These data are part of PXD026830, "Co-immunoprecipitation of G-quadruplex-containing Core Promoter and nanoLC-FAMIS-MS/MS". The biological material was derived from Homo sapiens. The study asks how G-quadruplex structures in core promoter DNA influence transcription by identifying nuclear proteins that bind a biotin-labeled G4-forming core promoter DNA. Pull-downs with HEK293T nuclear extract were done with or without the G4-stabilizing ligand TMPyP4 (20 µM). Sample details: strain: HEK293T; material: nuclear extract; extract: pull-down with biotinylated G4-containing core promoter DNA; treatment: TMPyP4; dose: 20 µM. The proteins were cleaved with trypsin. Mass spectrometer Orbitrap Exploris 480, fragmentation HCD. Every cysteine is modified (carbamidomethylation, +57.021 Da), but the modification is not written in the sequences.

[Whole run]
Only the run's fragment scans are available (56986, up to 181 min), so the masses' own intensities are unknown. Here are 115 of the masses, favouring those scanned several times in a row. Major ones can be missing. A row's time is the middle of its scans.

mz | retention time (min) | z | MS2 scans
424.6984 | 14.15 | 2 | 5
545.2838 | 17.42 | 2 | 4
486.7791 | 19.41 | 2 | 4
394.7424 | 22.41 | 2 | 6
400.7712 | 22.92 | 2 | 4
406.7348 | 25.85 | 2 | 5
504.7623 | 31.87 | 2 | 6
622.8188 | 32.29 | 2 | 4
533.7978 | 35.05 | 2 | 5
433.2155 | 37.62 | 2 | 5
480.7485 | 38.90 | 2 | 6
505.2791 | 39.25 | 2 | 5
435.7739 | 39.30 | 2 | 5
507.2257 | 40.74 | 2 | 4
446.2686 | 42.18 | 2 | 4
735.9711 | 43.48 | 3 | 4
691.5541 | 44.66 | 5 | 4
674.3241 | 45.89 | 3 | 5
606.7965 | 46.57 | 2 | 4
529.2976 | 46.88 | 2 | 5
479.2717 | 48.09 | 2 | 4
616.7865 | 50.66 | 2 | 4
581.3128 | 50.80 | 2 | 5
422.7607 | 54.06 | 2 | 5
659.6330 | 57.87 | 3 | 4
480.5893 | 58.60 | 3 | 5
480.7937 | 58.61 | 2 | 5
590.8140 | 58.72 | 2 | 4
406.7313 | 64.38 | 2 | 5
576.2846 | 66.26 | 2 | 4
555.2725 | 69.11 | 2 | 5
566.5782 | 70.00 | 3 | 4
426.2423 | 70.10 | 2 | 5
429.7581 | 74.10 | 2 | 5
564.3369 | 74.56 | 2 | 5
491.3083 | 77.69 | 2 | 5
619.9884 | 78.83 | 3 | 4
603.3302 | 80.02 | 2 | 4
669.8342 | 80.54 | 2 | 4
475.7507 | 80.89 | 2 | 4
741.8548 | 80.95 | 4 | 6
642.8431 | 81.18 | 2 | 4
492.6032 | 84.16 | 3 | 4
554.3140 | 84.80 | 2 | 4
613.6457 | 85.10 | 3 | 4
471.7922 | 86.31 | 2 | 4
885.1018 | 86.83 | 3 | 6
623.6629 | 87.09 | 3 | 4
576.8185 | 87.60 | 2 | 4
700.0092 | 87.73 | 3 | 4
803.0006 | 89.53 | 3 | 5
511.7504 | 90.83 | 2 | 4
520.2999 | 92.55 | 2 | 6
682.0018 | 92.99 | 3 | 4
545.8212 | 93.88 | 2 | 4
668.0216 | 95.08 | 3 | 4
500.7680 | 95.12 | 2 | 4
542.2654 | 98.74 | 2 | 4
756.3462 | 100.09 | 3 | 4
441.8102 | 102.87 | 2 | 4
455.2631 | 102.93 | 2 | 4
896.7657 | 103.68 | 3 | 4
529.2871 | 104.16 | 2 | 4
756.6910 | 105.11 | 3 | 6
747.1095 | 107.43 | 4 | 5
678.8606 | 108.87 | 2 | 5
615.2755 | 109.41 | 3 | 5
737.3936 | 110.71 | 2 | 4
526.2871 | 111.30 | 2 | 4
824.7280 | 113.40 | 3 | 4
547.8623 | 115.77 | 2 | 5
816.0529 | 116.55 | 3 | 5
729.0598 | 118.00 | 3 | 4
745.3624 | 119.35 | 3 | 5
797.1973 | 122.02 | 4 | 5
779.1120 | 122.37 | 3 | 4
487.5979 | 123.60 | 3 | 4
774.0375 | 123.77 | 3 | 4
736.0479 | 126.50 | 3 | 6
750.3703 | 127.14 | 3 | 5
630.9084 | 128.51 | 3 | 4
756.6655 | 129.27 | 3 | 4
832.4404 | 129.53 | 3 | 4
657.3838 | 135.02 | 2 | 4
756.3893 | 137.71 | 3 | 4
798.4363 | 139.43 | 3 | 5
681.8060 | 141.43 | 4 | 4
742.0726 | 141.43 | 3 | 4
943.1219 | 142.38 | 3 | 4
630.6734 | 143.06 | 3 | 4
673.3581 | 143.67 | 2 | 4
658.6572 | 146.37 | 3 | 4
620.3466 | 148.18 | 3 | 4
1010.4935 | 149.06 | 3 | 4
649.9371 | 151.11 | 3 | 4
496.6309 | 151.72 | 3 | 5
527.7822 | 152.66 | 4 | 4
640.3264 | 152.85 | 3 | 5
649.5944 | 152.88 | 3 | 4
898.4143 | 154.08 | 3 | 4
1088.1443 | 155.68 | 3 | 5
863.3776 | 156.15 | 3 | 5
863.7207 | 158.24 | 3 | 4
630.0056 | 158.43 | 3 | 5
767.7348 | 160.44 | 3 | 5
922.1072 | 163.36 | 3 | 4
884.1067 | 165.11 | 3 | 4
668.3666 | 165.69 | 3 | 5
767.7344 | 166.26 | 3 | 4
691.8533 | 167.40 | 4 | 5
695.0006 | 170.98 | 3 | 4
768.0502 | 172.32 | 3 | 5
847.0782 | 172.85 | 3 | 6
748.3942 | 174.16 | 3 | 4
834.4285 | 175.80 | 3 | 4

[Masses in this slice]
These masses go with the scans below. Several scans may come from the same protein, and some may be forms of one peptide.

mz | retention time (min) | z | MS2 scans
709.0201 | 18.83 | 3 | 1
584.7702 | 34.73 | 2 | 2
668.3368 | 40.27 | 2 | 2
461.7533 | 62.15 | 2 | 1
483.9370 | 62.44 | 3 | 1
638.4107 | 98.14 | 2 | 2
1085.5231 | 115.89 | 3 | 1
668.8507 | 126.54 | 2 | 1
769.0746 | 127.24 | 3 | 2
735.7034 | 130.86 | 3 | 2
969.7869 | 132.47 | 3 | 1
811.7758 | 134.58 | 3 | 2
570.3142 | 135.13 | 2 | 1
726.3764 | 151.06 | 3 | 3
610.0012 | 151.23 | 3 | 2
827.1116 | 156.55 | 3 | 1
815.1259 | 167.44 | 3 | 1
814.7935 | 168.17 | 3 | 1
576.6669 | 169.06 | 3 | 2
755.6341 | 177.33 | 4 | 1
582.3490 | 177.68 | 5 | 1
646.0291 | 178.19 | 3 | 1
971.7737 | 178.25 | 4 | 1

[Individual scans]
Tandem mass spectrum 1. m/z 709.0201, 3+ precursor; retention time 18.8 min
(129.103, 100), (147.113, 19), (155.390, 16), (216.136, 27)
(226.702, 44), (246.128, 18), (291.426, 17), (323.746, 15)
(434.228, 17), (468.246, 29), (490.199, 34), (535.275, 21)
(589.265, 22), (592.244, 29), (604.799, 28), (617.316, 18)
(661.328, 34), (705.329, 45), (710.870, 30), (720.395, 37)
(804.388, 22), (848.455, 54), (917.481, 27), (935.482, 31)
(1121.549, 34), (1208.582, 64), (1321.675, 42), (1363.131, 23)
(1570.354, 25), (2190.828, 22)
Interpreted peaks:
147.113: y1 +K
434.228: y4 +EAS
535.275: y5 +T
720.395: y7 +GK
848.455: y9 +GA
935.482: y10 +S
468.246: y10 2+
1121.549: y12 +GE
1208.582: y13 +S
604.799: y13 2+
1321.675: y14 +I
661.328: y14 2+
710.870: y15 2+ +V
216.136: b2 +SK
592.244: b5 +DTC
705.329: b6 +I
804.388: b7 +V
917.481: b8 +I
129.103: y1-H2O
490.199: internal DTCI
Peptide candidates:
1) SKDTCIVISGESGAGKTEASK, 99%

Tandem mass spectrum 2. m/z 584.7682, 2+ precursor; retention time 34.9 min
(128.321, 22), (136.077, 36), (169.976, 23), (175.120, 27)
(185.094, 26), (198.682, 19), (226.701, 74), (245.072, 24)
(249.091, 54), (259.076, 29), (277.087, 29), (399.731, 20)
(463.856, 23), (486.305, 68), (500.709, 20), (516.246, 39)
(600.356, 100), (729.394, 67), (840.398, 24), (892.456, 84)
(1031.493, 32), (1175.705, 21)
Interpreted peaks:
175.120: y1 +R
486.305: y4 +PIT
729.394: y6 +EN
892.456: y7 +Y
277.087: b2 +M(ox)E
259.076: b2-H2O
249.091: a2
136.077: immonium Y
Peptide candidates:
1) M(ox)EYENPITR, 99%

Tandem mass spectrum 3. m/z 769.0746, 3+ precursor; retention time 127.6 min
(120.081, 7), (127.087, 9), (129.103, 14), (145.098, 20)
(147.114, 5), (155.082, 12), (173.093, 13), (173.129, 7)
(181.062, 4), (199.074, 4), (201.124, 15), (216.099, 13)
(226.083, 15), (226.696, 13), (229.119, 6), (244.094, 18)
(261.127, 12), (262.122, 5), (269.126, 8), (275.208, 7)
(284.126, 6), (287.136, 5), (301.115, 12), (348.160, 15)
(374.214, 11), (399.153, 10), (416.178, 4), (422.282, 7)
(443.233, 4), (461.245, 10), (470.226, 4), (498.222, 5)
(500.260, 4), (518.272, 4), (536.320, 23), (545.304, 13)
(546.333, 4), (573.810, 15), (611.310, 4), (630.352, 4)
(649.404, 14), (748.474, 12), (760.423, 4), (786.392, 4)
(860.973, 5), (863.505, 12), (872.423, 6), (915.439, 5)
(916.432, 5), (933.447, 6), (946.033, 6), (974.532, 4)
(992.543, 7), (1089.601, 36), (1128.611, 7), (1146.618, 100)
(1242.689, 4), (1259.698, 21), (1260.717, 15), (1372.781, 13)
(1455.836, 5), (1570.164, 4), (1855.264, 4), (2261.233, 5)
Interpreted peaks:
147.114: y1 +K
275.208: y2 +K
422.282: y3 +F
536.320: y4 +N
649.404: y5 +I
748.474: y6 +V
863.505: y7 +D
992.543: y8 +E
1089.601: y9 +P
545.304: y9 2+
1146.618: y10 +G
573.810: y10 2+
1259.698: y11 +I
630.352: y11 2+
1372.781: y12 +L
760.423: y13 2+ +M(ox)
173.093: b2 +AT
287.136: b3 +N
416.178: b4 +E
786.392: b8
933.447: b9 +M(ox)
129.103: y1-H2O
974.532: y8-H2O
1128.611: y10-H2O
1242.689: y11-NH3
155.082: b2-H2O
269.126: b3-H2O
399.153: b4-NH3
915.439: b9-H2O
145.098: a2
173.129: internal LS-CO
201.124: internal LS
216.099: internal TN
226.083: internal NE-H2O
244.094: internal NE
261.127: internal LM(ox)
284.126: internal GPE
301.115: internal NEG
348.160: internal SLM(ox)
374.214: internal LM(ox)L
461.245: internal LSLM(ox)
120.081: immonium F
Peptide candidates:
1) ATNEGLSLM(ox)LIGPEDVINFKK, 99%

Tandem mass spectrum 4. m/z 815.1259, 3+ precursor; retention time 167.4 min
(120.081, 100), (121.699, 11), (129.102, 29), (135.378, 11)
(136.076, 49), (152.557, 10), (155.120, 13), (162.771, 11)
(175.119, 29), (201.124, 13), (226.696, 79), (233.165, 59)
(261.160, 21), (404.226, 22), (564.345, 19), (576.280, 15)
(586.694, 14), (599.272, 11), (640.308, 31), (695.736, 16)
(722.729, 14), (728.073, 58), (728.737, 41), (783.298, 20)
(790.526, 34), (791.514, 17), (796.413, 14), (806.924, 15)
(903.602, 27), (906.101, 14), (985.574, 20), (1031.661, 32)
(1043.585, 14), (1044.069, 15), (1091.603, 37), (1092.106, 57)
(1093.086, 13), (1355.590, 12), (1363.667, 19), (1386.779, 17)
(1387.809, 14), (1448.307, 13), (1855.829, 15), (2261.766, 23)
Interpreted peaks:
175.119: y1 +R
564.345: y4 +YLL
790.526: y6 +LL
903.602: y7 +I
1031.661: y8 +Q
1386.779: y11 +SMH
985.574: y17 2+
1091.603: y19 2+ +PD
728.073: y19 3+
261.160: b2 +FL
233.165: a2
120.081: immonium F
136.076: immonium Y
1092.106: y19 2+ 13C
Peptide candidates:
1) FLPDGGKEVLSMHQILLYLLR as its M+1 isotope, 90%

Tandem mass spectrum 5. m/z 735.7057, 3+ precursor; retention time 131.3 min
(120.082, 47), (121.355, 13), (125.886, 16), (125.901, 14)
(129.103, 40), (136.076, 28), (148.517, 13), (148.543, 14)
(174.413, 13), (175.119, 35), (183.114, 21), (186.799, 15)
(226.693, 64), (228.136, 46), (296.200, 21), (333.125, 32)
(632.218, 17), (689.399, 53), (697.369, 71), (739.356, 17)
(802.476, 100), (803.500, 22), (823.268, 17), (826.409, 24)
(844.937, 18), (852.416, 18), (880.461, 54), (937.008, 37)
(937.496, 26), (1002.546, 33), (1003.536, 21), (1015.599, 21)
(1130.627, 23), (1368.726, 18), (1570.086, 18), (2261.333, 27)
Interpreted peaks:
175.119: y1 +R
697.369: y5
826.409: y6 +E
844.937: y14 2+
880.461: y15 2+ +A
937.008: y16 2+ +I
333.125: b3 +NSM
937.496: y7-NH3
136.076: immonium Y
Peptide candidates:
1) NSMIALVDNLASKEPYYVR, carrying a sodium ion in place of a proton (+21.982 Da) at an undetermined site, 40%

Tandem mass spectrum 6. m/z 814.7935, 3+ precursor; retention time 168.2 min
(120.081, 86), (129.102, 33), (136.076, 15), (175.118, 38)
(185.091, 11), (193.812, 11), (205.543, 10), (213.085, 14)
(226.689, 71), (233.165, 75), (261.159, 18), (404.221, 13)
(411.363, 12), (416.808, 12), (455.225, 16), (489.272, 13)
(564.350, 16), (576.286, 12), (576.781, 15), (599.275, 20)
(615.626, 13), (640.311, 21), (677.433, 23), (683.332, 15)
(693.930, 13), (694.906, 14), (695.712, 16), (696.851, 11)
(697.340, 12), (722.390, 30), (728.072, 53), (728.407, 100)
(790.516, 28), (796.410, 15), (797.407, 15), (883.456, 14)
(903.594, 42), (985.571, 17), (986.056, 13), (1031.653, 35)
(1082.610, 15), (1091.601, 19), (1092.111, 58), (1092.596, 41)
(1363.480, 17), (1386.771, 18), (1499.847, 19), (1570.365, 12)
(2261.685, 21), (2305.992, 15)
Interpreted peaks:
175.118: y1 +R
564.350: y4 +YLL
677.433: y5 +L
790.516: y6 +L
903.594: y7 +I
1031.653: y8 +Q
1386.771: y11 +SMH
1499.847: y12 +L
985.571: y17 2+
1091.601: y19 2+ +PD
728.072: y19 3+
261.159: b2 +FL
883.456: b16 2+
1082.610: y19-H2O 2+
455.225: b4-H2O
697.340: b13-H2O 2+
233.165: a2
185.091: internal PD-CO
213.085: internal PD
120.081: immonium F
136.076: immonium Y
728.407: y19 3+ 13C
Peptide candidates:
1) FLPDGGKEVLSMHQILLYLLR, 99%

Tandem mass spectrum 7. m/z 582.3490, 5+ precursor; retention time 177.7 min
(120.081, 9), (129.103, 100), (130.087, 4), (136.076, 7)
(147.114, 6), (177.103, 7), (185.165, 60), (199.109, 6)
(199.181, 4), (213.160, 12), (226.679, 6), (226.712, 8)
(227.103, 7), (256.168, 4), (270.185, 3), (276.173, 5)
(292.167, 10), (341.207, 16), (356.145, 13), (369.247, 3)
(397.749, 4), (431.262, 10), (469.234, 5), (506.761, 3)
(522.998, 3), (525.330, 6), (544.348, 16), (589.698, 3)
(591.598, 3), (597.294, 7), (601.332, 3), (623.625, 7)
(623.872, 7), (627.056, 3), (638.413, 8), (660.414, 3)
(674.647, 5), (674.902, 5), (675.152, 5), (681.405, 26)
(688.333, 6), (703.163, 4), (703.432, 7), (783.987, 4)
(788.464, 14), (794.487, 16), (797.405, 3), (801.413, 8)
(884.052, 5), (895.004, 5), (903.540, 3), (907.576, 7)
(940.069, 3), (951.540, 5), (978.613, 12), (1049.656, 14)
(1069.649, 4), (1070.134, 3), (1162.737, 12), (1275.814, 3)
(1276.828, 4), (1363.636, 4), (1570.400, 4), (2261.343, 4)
Interpreted peaks:
147.114: y1 +K
431.262: y4 +GNL
544.348: y5 +L
681.405: y6 +H
341.207: y6 2+
794.487: y7 +L
397.749: y7 2+
907.576: y8 +I
978.613: y9 +A
1049.656: y10 +A
525.330: y10 2+
1162.737: y11 +L
1275.814: y12 +I
638.413: y12 2+
783.987: y14 2+ +YK
522.998: y14 3+
884.052: y16 2+ +TV
589.698: y16 3+
788.464: y21 3+
213.160: b2 +VI
270.185: b3 +G
129.103: y1-H2O
130.087: y1-NH3
185.165: a2
199.109: internal PE-CO
227.103: internal PE
256.168: internal LAA
276.173: internal FK
292.167: internal YK
356.145: internal PEE
469.234: internal PEEI
597.294: internal PEEIQ
120.081: immonium F
136.076: immonium Y
1276.828: y12 13C
Peptide candidates:
1) VIGFKPEEIQTVYKILAAILHLGNLK, 99%

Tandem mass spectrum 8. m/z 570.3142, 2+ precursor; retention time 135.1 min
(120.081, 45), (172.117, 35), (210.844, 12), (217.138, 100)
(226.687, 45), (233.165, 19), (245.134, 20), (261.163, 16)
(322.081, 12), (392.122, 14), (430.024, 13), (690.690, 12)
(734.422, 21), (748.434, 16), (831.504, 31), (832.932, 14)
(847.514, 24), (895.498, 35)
Interpreted peaks:
748.434: y6
895.498: y7 +F
245.134: b2 +MI
217.138: a2
120.081: immonium F
Peptide candidates:
1) MIFLM(ox)DLLK, 90%

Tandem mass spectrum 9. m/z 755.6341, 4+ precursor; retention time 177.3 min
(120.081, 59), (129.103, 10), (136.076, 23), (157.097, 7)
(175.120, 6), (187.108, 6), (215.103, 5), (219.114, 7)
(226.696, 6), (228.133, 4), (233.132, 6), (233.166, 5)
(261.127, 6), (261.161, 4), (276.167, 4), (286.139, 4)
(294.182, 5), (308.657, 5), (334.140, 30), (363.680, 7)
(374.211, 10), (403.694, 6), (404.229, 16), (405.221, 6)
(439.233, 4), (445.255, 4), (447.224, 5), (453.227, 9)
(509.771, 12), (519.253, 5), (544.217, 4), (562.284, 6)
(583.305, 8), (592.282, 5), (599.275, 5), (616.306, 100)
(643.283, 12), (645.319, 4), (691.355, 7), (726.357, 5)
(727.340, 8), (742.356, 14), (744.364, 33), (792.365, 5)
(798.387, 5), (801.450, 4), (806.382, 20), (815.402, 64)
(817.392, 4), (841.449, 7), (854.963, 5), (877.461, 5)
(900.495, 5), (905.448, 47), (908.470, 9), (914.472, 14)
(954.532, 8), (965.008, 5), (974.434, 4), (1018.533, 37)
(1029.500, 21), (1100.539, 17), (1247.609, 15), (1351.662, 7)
Interpreted peaks:
294.182: y2 +FK
908.470: y15 2+
965.008: y16 2+ +I
544.217: b5
643.283: b6 +V
742.356: b7 +V
129.103: y1-H2O
519.253: y4-H2O
974.434: b9-H2O
120.081: immonium F
136.076: immonium Y
Peptide candidates:
1) HYAGDVVYSVIGFIDKNKDTLFQDFK, 60%
Likely co-fragmented peptide: M(ox)LIAM(ox)VDVIFADVAQPDQTR, charge 3, m/z 755.71; its peaks: y1 175.120, b2 261.127, y2 276.167, b3 374.211, y3 404.229, b5 592.282, y5 616.306, b6 691.355, y6 744.364, b7 806.382, y7 815.402, b8 905.448, y8 914.472, b9 1018.533, y9 1029.500, y10 1100.539, y11 1247.609, b12 1351.662

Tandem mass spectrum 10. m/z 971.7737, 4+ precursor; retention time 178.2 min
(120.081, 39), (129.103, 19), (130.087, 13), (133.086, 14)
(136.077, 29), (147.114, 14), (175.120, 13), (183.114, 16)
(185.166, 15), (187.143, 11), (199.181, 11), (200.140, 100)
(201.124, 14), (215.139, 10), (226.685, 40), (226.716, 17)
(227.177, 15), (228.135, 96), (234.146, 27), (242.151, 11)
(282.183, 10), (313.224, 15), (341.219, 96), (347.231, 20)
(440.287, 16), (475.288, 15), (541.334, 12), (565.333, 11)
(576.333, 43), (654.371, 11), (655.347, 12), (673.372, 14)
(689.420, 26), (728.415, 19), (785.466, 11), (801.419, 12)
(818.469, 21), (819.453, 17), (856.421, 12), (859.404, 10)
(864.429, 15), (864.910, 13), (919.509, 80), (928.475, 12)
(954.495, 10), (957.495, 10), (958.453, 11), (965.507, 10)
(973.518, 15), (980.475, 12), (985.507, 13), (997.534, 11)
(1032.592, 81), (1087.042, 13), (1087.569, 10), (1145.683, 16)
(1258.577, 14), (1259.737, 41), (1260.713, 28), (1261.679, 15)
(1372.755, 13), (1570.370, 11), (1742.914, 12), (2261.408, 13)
Interpreted peaks:
147.114: y1 +K
234.146: y2 +S
347.231: y3 +L
475.288: y4 +Q
576.333: y5 +T
689.420: y6 +L
818.469: y7 +E
919.509: y8 +T
1032.592: y9 +L
1145.683: y10 +I
1259.737: y11 +N
228.135: b2 +NL
341.219: b3 +L
440.287: b4 +V
541.334: b5 +T
785.466: b7 +ML
1742.914: b15
129.103: y1-H2O
130.087: y1-NH3
654.371: b6-H2O
655.347: b6-NH3
200.140: a2
313.224: a3
183.114: internal VT-H2O
187.143: internal TL-CO
199.181: internal LL-CO
201.124: internal VT
215.139: internal TL
227.177: internal LL
242.151: internal QL
Peptide candidates:
1) NLLVTMLIDQLCGRDPTLTDELLNILTELTQLSK, 99%

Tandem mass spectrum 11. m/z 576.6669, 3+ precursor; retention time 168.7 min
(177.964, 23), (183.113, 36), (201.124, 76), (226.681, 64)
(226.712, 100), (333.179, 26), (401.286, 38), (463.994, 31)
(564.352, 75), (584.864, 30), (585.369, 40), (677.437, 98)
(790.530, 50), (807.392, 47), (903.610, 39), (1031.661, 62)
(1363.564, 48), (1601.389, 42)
Relative to scan 6, this peptide measures about 714.38 Da lighter. Recurring here: scan 6's y4, y5, y6, y7 and y8.
Interpreted peaks:
401.286: y3 +LLR
564.352: y4 +Y
677.437: y5 +L
790.530: y6 +L
903.610: y7 +I
1031.661: y8 +Q
584.864: y9 2+ +H
807.392: b7-H2O
201.124: a2
585.369: y9 2+ 13C
Peptide candidates:
1) EVLSMHQILLYLLR, 99%

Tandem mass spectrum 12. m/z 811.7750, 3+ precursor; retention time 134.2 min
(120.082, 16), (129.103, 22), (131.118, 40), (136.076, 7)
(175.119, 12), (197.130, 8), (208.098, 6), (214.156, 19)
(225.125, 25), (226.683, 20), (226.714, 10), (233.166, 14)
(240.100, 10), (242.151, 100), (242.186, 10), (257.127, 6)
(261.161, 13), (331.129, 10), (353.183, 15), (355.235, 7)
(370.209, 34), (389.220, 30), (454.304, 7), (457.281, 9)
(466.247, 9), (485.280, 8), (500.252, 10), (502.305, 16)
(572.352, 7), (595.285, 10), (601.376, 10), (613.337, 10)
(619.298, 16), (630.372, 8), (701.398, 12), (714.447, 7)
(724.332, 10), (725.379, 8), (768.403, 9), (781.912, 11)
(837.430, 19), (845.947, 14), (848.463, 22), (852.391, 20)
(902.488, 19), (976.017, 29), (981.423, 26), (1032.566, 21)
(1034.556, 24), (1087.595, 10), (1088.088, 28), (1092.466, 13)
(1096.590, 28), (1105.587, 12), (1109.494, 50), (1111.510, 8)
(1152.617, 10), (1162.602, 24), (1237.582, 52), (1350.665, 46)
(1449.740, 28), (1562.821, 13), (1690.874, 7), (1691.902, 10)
Interpreted peaks:
175.119: y1 +R
466.247: y3 +YQ
595.285: y4 +E
724.332: y5 +E
852.391: y6 +Q
981.423: y7 +E
1109.494: y8 +Q
1237.582: y9 +K
619.298: y9 2+
1350.665: y10 +L
1449.740: y11 +V
725.379: y11 2+
1562.821: y12 +L
781.912: y12 2+
1690.874: y13 +Q
845.947: y13 2+
902.488: y14 2+ +I
976.017: y15 2+ +F
1032.566: y16 2+ +L
1096.590: y17 2+ +Q
242.151: b2 +LQ
370.209: b3 +Q
630.372: b5 +LF
1092.466: y8-NH3
837.430: y13-NH3 2+
1087.595: y17-H2O 2+
1088.088: y17-NH3 2+
225.125: b2-NH3
353.183: b3-NH3
613.337: b5-NH3
214.156: a2
233.166: internal LF-CO
242.186: internal LK
257.127: internal QQ
261.161: internal LF
355.235: internal IQL
389.220: internal QLF
454.304: internal IQLV
502.305: internal QLFI
120.082: immonium F
136.076: immonium Y
Peptide candidates:
1) LQQLFIQLVLKQEQEEYQR, 99%

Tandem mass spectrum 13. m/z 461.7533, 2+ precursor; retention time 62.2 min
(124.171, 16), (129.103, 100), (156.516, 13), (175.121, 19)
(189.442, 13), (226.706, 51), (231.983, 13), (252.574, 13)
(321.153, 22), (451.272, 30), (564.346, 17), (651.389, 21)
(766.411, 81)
Interpreted peaks:
175.121: y1 +R
451.272: y3 +LY
564.346: y4 +L
651.389: y5 +S
766.411: y6 +D
321.153: y2-NH3
129.103: a2
Peptide candidates:
1) GVDSLLYR, 99%

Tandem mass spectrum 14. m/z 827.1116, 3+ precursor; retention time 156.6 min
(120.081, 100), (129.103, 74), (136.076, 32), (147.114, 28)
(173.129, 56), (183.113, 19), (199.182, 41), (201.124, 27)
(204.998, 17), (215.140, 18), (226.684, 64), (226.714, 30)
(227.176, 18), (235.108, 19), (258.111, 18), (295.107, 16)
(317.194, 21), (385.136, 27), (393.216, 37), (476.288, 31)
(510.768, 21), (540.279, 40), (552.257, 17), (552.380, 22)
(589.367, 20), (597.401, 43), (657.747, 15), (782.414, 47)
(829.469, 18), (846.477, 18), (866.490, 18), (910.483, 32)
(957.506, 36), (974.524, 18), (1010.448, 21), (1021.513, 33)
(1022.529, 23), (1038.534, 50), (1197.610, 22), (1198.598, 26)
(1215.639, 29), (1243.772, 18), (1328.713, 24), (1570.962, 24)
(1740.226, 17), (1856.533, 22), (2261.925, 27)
Interpreted peaks:
147.114: y1 +K
393.216: y3 +M(ox)V
540.279: y4 +F
782.414: y6 +EI
910.483: y7 +Q
1038.534: y8 +Q
227.176: b2 +II
597.401: b5 +KLE
866.490: b8 +PGD
1215.639: b11 +DFS
1328.713: b12 +L
129.103: y1-H2O
476.288: y4-CH4SO
846.477: y7-CH4SO
1021.513: y8-NH3
510.768: y8-H2O 2+
1197.610: b11-H2O
1198.598: b11-NH3
199.182: a2
173.129: internal SL-CO
183.113: internal SL-H2O
201.124: internal SL
235.108: internal FS
258.111: internal QE
385.136: internal PGDD
120.081: immonium F
Peptide candidates:
1) IIKLEPGDDFSLIQQEIFM(ox)VK, 99%

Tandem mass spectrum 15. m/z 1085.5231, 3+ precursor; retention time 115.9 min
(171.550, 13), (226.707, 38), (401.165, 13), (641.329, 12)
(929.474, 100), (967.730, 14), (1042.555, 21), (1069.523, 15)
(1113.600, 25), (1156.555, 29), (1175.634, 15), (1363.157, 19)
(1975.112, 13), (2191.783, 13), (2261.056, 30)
Interpreted peaks:
929.474: y9
1042.555: y10 +L
1113.600: y11 +A
641.329: b7
1156.555: b12
Peptide candidates:
1) SPGKAEAESDALPDDTVIESEALPSDIAAEAR, 60%

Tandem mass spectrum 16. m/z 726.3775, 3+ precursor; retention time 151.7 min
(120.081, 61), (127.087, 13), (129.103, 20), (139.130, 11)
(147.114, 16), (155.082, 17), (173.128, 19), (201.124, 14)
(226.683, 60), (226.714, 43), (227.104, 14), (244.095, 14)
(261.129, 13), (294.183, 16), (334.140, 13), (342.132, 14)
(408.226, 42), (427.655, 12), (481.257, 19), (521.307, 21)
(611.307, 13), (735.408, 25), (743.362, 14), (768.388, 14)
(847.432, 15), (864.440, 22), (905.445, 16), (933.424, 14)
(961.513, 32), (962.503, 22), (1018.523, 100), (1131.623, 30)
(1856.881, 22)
Against scan 3, this peptide measures about 128.09 Da lighter. The peaks in common include scan 3's y1. Shifted by that mass: scan 3's y3 to 294.183 (y2 here), y4 to 408.226 (y3 here), y5 to 521.307 (y4 here), y7 to 735.408 (y6 here), y8 to 864.440 (y7 here).
Interpreted peaks:
147.114: y1 +K
294.183: y2 +F
408.226: y3 +N
521.307: y4 +I
735.408: y6 +DV
864.440: y7 +E
961.513: y8 +P
481.257: y8 2+
1018.523: y9 +G
1131.623: y10 +I
933.424: b9
129.103: y1-H2O
847.432: y7-NH3
155.082: b2-H2O
768.388: b8-H2O
905.445: a9
173.128: internal LS-CO
201.124: internal LS
227.104: internal PE
244.095: internal NE
261.129: internal LM(ox)
342.132: internal PED
120.081: immonium F
Peptide candidates:
1) ATNEGLSLM(ox)LIGPEDVINFK, 99%

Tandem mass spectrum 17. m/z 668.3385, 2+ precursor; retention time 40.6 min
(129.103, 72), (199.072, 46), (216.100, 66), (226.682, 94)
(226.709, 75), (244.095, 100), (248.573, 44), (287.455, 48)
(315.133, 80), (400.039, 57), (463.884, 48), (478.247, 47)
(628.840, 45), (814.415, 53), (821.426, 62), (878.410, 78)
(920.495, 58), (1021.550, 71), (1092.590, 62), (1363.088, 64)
Interpreted peaks:
478.247: y4
821.426: y7 +ETL
920.495: y8 +V
1021.550: y9 +T
1092.590: y10 +A
244.095: b2 +NE
315.133: b3 +A
129.103: y1-H2O
216.100: a2
Peptide candidates:
1) NEATVETLTETK, 90%

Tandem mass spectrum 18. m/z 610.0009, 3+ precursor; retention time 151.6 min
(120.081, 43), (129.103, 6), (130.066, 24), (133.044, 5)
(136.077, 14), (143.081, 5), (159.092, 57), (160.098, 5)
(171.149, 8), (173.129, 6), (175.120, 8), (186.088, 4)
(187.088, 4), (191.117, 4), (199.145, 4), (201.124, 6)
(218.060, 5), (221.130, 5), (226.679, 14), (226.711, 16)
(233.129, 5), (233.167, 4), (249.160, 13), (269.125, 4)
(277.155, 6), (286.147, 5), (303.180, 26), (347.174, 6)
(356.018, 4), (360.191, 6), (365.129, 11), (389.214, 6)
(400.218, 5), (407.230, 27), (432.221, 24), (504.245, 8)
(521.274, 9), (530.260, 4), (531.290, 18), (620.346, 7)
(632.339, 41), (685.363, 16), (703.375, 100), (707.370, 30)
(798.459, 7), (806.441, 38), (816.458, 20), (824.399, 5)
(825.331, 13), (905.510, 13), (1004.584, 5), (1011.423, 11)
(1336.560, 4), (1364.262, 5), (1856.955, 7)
Interpreted peaks:
407.230: y3 +PYK
521.274: y4 +N
620.346: y5 +V
707.370: y6 +S
806.441: y7 +V
905.510: y8 +V
1004.584: y9 +V
277.155: b2 +IY
129.103: y1-H2O
504.245: y4-NH3
360.191: b3-H2O
249.160: a2
400.218: internal VSVN
120.081: immonium F
136.077: immonium Y
Peptide candidates:
1) IYTFIGEVVVSVNPYK, 99%

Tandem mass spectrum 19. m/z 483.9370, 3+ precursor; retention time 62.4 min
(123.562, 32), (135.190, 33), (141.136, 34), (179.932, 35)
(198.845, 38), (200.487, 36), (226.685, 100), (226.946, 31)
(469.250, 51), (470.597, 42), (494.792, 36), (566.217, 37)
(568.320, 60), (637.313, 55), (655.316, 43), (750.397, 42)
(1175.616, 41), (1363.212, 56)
Interpreted peaks:
469.250: y4
568.320: y5 +V
1175.616: b11
Peptide candidates:
1) AFLTQAHLVGHQK, 90%

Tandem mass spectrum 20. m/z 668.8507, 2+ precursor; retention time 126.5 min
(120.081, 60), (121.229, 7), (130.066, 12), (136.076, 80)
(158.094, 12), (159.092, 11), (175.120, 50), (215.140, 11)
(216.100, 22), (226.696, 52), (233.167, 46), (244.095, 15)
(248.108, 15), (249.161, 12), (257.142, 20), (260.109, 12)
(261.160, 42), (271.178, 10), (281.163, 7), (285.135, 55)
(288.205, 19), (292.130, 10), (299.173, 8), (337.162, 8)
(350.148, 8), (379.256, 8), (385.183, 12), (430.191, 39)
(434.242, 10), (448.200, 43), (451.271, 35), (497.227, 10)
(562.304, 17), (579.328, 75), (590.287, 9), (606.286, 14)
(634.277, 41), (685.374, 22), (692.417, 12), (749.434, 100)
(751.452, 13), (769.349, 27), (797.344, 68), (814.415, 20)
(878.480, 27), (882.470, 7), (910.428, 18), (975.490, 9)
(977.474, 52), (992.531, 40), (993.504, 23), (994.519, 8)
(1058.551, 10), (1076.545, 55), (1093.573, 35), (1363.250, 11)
Interpreted peaks:
175.120: y1 +R
451.271: y3 +LY
685.374: y5 +SF
814.415: y6 +E
977.474: y7 +Y
1076.545: y8 +V
261.160: b2 +FL
158.094: y1-NH3
434.242: y3-NH3
233.167: a2
120.081: immonium F
136.076: immonium Y
Peptide candidates:
1) FLVYESFLYR, 98%

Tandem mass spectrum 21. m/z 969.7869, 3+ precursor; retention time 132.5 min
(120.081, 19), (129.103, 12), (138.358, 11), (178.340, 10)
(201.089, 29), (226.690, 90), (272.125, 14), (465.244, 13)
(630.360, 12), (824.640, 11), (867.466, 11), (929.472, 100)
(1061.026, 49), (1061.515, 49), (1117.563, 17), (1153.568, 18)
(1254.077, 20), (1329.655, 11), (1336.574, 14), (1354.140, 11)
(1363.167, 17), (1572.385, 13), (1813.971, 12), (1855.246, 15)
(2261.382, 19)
Interpreted peaks:
630.360: y6
929.472: y9 +PSD
465.244: y9 2+
1329.655: y13
1061.026: y20 2+
1117.563: y21 2+ +L
1254.077: y24 2+ +SDA
1354.140: y26 2+ +AE
201.089: b2 +AE
272.125: b3 +A
1336.574: b13
Peptide candidates:
1) AEAESDALPDDTVIESEALPSDIAAEAR + a sodium ion in place of a proton (+21.982 Da) (site open), 40%

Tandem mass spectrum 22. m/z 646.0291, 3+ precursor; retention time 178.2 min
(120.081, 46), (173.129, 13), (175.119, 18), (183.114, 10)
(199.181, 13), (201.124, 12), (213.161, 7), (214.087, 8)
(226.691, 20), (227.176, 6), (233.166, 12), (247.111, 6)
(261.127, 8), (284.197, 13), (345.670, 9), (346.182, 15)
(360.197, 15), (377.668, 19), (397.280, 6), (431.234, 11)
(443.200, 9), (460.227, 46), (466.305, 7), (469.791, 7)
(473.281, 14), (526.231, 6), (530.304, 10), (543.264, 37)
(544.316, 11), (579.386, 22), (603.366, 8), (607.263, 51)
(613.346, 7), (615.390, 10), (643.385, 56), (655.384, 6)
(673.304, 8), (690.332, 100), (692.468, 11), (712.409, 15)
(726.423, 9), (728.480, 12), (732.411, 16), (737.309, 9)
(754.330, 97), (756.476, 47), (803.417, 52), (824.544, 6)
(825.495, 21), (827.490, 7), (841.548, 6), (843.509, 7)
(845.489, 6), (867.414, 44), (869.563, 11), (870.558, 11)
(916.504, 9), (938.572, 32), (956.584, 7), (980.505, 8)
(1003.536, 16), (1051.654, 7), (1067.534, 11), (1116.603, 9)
Interpreted peaks:
175.119: y1 +R
346.182: y3 +GN
460.227: y4 +N
607.263: y5 +M(ox)
754.330: y6 +F
377.668: y6 2+
867.414: y7 +I
980.505: y8 +I
1067.534: y9 +S
284.197: b3 +LGL
397.280: b4 +L
544.316: b5 +M(ox)
643.385: b6 +V
756.476: b7 +L
869.563: b8 +L
956.584: b9 +S
443.200: y4-NH3
543.264: y5-CH4SO
690.332: y6-CH4SO
737.309: y6-NH3
345.670: y6-CH4SO 2+
803.417: y7-CH4SO
916.504: y8-CH4SO
1003.536: y9-CH4SO
579.386: b6-CH4SO
692.468: b7-CH4SO
938.572: b9-H2O
1051.654: b10-H2O
615.390: a6
728.480: a7
173.129: internal LS-CO
183.114: internal LS-H2O
199.181: internal LL-CO
201.124: internal LS
213.161: internal VL
227.176: internal LL
247.111: internal M(ox)V
261.127: internal LM(ox)
360.197: internal LM(ox)V
431.234: internal GLLM(ox)
473.281: internal LLM(ox)V
120.081: immonium F
Peptide candidates:
1) LGLLM(ox)VLLSIIFM(ox)NGNR, 99%

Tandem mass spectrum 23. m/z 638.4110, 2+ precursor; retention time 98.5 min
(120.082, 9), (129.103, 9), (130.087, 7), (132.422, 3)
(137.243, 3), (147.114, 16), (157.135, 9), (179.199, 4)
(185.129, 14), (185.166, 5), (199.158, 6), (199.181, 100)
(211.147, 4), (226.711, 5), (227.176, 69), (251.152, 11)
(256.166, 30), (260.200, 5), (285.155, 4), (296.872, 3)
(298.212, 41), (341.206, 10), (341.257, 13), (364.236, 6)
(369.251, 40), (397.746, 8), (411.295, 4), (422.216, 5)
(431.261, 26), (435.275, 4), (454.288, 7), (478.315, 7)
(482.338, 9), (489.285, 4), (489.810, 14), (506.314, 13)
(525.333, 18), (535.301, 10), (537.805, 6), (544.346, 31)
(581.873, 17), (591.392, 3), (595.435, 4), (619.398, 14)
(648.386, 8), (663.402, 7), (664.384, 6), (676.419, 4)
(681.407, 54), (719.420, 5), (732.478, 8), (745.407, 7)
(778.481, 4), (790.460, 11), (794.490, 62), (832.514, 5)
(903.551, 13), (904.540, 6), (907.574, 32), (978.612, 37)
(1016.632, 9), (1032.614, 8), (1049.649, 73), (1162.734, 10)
Relative to scan 7, the neutral mass is about 1631.90 Da lighter. Shared peaks include that scan's y6 2+, y7, y7 2+, y8, y9, y10, y10 2+ and y11.
Interpreted peaks:
147.114: y1 +K
260.200: y2 +L
431.261: y4 +GN
544.346: y5 +L
681.407: y6 +H
341.206: y6 2+
794.490: y7 +L
397.746: y7 2+
907.574: y8 +I
454.288: y8 2+
978.612: y9 +A
489.810: y9 2+
1049.649: y10 +A
525.333: y10 2+
1162.734: y11 +L
581.873: y11 2+
227.176: b2 +IL
298.212: b3 +A
369.251: b4 +A
482.338: b5 +I
732.478: b7 +LH
1016.632: b10 +LGN
129.103: y1-H2O
130.087: y1-NH3
664.384: y6-NH3
1032.614: y10-NH3
199.181: a2
341.257: a4
157.135: internal LA-CO
185.129: internal LA
251.152: internal LH
256.166: internal LAA
285.155: internal LGN
364.236: internal ILH
422.216: internal HLGN
435.275: internal AILH
Peptide candidates:
1) ILAAILHLGNLK, 99%

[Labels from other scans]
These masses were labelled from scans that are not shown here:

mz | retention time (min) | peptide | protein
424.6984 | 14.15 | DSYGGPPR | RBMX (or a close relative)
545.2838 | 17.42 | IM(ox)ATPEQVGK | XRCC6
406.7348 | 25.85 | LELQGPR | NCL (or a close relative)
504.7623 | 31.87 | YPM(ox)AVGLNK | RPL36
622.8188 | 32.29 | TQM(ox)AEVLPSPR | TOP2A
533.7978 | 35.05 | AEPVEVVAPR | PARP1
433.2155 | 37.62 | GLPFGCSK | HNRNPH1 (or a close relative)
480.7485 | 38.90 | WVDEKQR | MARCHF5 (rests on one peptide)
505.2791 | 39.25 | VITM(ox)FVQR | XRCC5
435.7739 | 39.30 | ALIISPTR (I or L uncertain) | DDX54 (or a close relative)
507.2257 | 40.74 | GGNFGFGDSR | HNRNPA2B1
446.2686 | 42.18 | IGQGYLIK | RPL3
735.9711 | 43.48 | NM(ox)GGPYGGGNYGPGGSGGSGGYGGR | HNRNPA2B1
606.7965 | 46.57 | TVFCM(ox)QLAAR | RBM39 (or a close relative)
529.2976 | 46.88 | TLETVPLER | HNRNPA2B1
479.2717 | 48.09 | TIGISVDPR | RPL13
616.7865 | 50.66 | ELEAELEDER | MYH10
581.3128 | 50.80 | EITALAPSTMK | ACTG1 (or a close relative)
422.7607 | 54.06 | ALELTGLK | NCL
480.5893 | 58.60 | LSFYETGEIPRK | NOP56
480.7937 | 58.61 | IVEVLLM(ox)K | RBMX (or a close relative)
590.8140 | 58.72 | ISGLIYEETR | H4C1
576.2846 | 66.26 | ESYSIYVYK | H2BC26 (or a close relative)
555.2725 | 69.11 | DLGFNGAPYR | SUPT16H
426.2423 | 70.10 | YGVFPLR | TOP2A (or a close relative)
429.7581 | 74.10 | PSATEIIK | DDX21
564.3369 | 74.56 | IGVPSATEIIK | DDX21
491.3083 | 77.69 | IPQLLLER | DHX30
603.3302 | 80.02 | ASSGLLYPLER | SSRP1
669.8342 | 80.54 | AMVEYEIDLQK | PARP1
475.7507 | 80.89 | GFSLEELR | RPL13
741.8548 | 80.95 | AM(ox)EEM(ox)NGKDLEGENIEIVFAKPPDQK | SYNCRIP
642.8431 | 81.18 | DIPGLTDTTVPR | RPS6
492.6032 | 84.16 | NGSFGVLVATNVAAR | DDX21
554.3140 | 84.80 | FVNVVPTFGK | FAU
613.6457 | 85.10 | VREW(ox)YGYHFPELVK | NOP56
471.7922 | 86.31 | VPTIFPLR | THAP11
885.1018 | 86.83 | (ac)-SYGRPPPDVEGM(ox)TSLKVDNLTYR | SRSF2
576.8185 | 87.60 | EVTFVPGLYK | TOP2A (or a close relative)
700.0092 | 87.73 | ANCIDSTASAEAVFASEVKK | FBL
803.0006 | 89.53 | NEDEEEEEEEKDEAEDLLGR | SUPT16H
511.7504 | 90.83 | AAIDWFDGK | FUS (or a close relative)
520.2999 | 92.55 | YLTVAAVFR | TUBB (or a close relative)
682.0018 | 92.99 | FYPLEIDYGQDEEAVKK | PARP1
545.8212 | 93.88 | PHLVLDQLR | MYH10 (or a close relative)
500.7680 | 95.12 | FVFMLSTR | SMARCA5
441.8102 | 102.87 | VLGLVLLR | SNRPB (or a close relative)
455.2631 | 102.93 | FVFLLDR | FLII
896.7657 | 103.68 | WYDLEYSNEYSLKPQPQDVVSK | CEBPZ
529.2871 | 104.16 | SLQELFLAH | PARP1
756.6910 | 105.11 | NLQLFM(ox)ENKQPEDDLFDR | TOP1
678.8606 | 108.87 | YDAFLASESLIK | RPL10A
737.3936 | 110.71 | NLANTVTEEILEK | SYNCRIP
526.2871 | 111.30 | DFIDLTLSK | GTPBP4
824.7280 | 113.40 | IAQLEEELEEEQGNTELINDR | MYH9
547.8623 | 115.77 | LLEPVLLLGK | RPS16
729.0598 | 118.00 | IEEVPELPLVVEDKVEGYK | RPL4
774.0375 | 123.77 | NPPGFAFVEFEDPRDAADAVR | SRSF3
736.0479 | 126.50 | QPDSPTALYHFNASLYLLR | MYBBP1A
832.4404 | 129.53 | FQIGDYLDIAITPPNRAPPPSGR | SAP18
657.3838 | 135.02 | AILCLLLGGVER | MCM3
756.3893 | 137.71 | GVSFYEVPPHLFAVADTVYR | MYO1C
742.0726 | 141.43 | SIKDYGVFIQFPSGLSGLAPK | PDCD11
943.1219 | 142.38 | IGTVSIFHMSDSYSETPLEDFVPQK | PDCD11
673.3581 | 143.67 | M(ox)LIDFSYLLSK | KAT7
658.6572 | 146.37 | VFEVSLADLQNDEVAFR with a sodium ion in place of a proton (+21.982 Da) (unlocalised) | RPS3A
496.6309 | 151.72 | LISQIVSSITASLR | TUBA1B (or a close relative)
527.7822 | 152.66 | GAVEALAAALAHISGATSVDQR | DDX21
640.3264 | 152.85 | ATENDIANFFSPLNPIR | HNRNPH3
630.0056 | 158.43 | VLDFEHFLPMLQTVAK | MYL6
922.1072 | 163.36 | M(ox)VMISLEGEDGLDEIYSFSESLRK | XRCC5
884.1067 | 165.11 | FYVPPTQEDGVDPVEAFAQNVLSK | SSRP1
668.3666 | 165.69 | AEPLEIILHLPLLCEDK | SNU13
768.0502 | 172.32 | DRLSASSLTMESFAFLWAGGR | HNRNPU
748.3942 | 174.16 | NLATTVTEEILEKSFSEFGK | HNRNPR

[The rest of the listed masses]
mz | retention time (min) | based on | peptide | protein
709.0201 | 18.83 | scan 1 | SKDTCIVISGESGAGKTEASK | MYO1D
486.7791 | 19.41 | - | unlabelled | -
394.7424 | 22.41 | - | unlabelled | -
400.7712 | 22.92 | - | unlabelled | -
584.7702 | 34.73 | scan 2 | M(ox)EYENPITR | ERCC6L
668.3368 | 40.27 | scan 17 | NEATVETLTETK | DDX24
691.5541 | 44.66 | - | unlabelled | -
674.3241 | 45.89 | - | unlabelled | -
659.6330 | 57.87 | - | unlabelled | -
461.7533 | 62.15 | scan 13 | GVDSLLYR | FLYWCH1
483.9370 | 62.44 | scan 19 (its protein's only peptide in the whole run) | AFLTQAHLVGHQK | ZNF17 (or a close relative) (rests on one peptide)
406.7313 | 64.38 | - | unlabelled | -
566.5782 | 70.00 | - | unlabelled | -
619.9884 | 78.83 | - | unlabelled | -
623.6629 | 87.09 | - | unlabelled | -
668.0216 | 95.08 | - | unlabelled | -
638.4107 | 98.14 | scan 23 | ILAAILHLGNLK | MYO1D
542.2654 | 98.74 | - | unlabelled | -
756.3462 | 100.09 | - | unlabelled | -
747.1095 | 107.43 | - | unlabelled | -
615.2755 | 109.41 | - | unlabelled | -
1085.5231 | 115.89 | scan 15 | SPGKAEAESDALPDDTVIESEALPSDIAAEAR (uncertain) | DDX24, if the peptide is right
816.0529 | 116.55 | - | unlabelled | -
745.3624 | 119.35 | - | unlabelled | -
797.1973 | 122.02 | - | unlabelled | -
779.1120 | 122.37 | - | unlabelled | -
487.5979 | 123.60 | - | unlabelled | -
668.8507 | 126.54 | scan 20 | FLVYESFLYR | FLYWCH1
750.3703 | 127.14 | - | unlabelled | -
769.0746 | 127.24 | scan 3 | ATNEGLSLM(ox)LIGPEDVINFKK | DDX24
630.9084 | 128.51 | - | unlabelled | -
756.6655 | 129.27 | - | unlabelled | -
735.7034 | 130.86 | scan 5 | NSMIALVDNLASKEPYYVR + a sodium ion in place of a proton (+21.982 Da) (site open) (only a guess) | MYO1D, if the peptide is right
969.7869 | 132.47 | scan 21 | AEAESDALPDDTVIESEALPSDIAAEAR with a sodium ion in place of a proton (+21.982 Da) (unlocalised) (only a guess) | DDX24, if the peptide is right
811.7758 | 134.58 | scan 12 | LQQLFIQLVLKQEQEEYQR | MYO1D
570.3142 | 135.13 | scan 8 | MIFLM(ox)DLLK | ERCC6L
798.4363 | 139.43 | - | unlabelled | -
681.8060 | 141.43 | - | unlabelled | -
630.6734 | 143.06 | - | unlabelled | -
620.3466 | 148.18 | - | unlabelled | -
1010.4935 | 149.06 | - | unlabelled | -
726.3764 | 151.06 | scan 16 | ATNEGLSLM(ox)LIGPEDVINFK | DDX24
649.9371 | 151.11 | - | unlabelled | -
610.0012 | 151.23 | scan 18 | IYTFIGEVVVSVNPYK | MYO1D
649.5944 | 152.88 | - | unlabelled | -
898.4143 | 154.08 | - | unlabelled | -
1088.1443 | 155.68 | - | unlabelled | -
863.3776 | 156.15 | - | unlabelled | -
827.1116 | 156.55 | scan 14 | IIKLEPGDDFSLIQQEIFM(ox)VK | MAP4K5
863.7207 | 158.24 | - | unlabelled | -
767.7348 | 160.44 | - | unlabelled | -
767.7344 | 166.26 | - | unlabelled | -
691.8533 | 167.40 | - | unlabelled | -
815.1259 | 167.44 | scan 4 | FLPDGGKEVLSMHQILLYLLR as its M+1 isotope | DROSHA
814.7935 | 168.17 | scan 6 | FLPDGGKEVLSMHQILLYLLR | DROSHA
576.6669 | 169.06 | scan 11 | EVLSMHQILLYLLR | DROSHA
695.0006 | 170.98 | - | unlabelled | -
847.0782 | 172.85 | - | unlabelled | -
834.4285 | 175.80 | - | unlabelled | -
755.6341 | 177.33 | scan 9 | HYAGDVVYSVIGFIDKNKDTLFQDFK (uncertain) | MYO1D, if the peptide is right
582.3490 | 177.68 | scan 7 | VIGFKPEEIQTVYKILAAILHLGNLK | MYO1D
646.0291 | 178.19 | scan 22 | LGLLM(ox)VLLSIIFM(ox)NGNR | MAGED2
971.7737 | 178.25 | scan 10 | NLLVTMLIDQLCGRDPTLTDELLNILTELTQLSK | ACACA

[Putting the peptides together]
- Scans 1, 7, 12, 18 and 23: 5 peptides of Unconventional myosin-Id (MYO1D, O94832). These scans cover residues 38-53, 93-113, 256-281 and 407-425 of its 1006 residues. Scans 5 and 9 may belong here too.
- Scans 2 and 8: 2 peptides of DNA excision repair protein ERCC-6-like (ERCC6L, Q2NKX8). These scans cover residues 288-296 and 462-470 of its 1250 residues.
- Scans 3, 16 and 17: 3 peptides of ATP-dependent RNA helicase DDX24 (DDX24, Q9GZR7). These scans cover residues 556-567 and 681-701 of its 859 residues. Scans 15 and 21 may belong here too.
- Scans 4, 6 and 11: 2 peptides of Ribonuclease 3 (DROSHA, Q9NRR4). These scans cover residues 688-708 of its 1374 residues.
- Scans 13 and 20: 2 peptides of FLYWCH-type zinc finger-containing protein 1 (FLYWCH1, Q4VC44). These scans cover residues 368-375 and 430-439 of its 716 residues.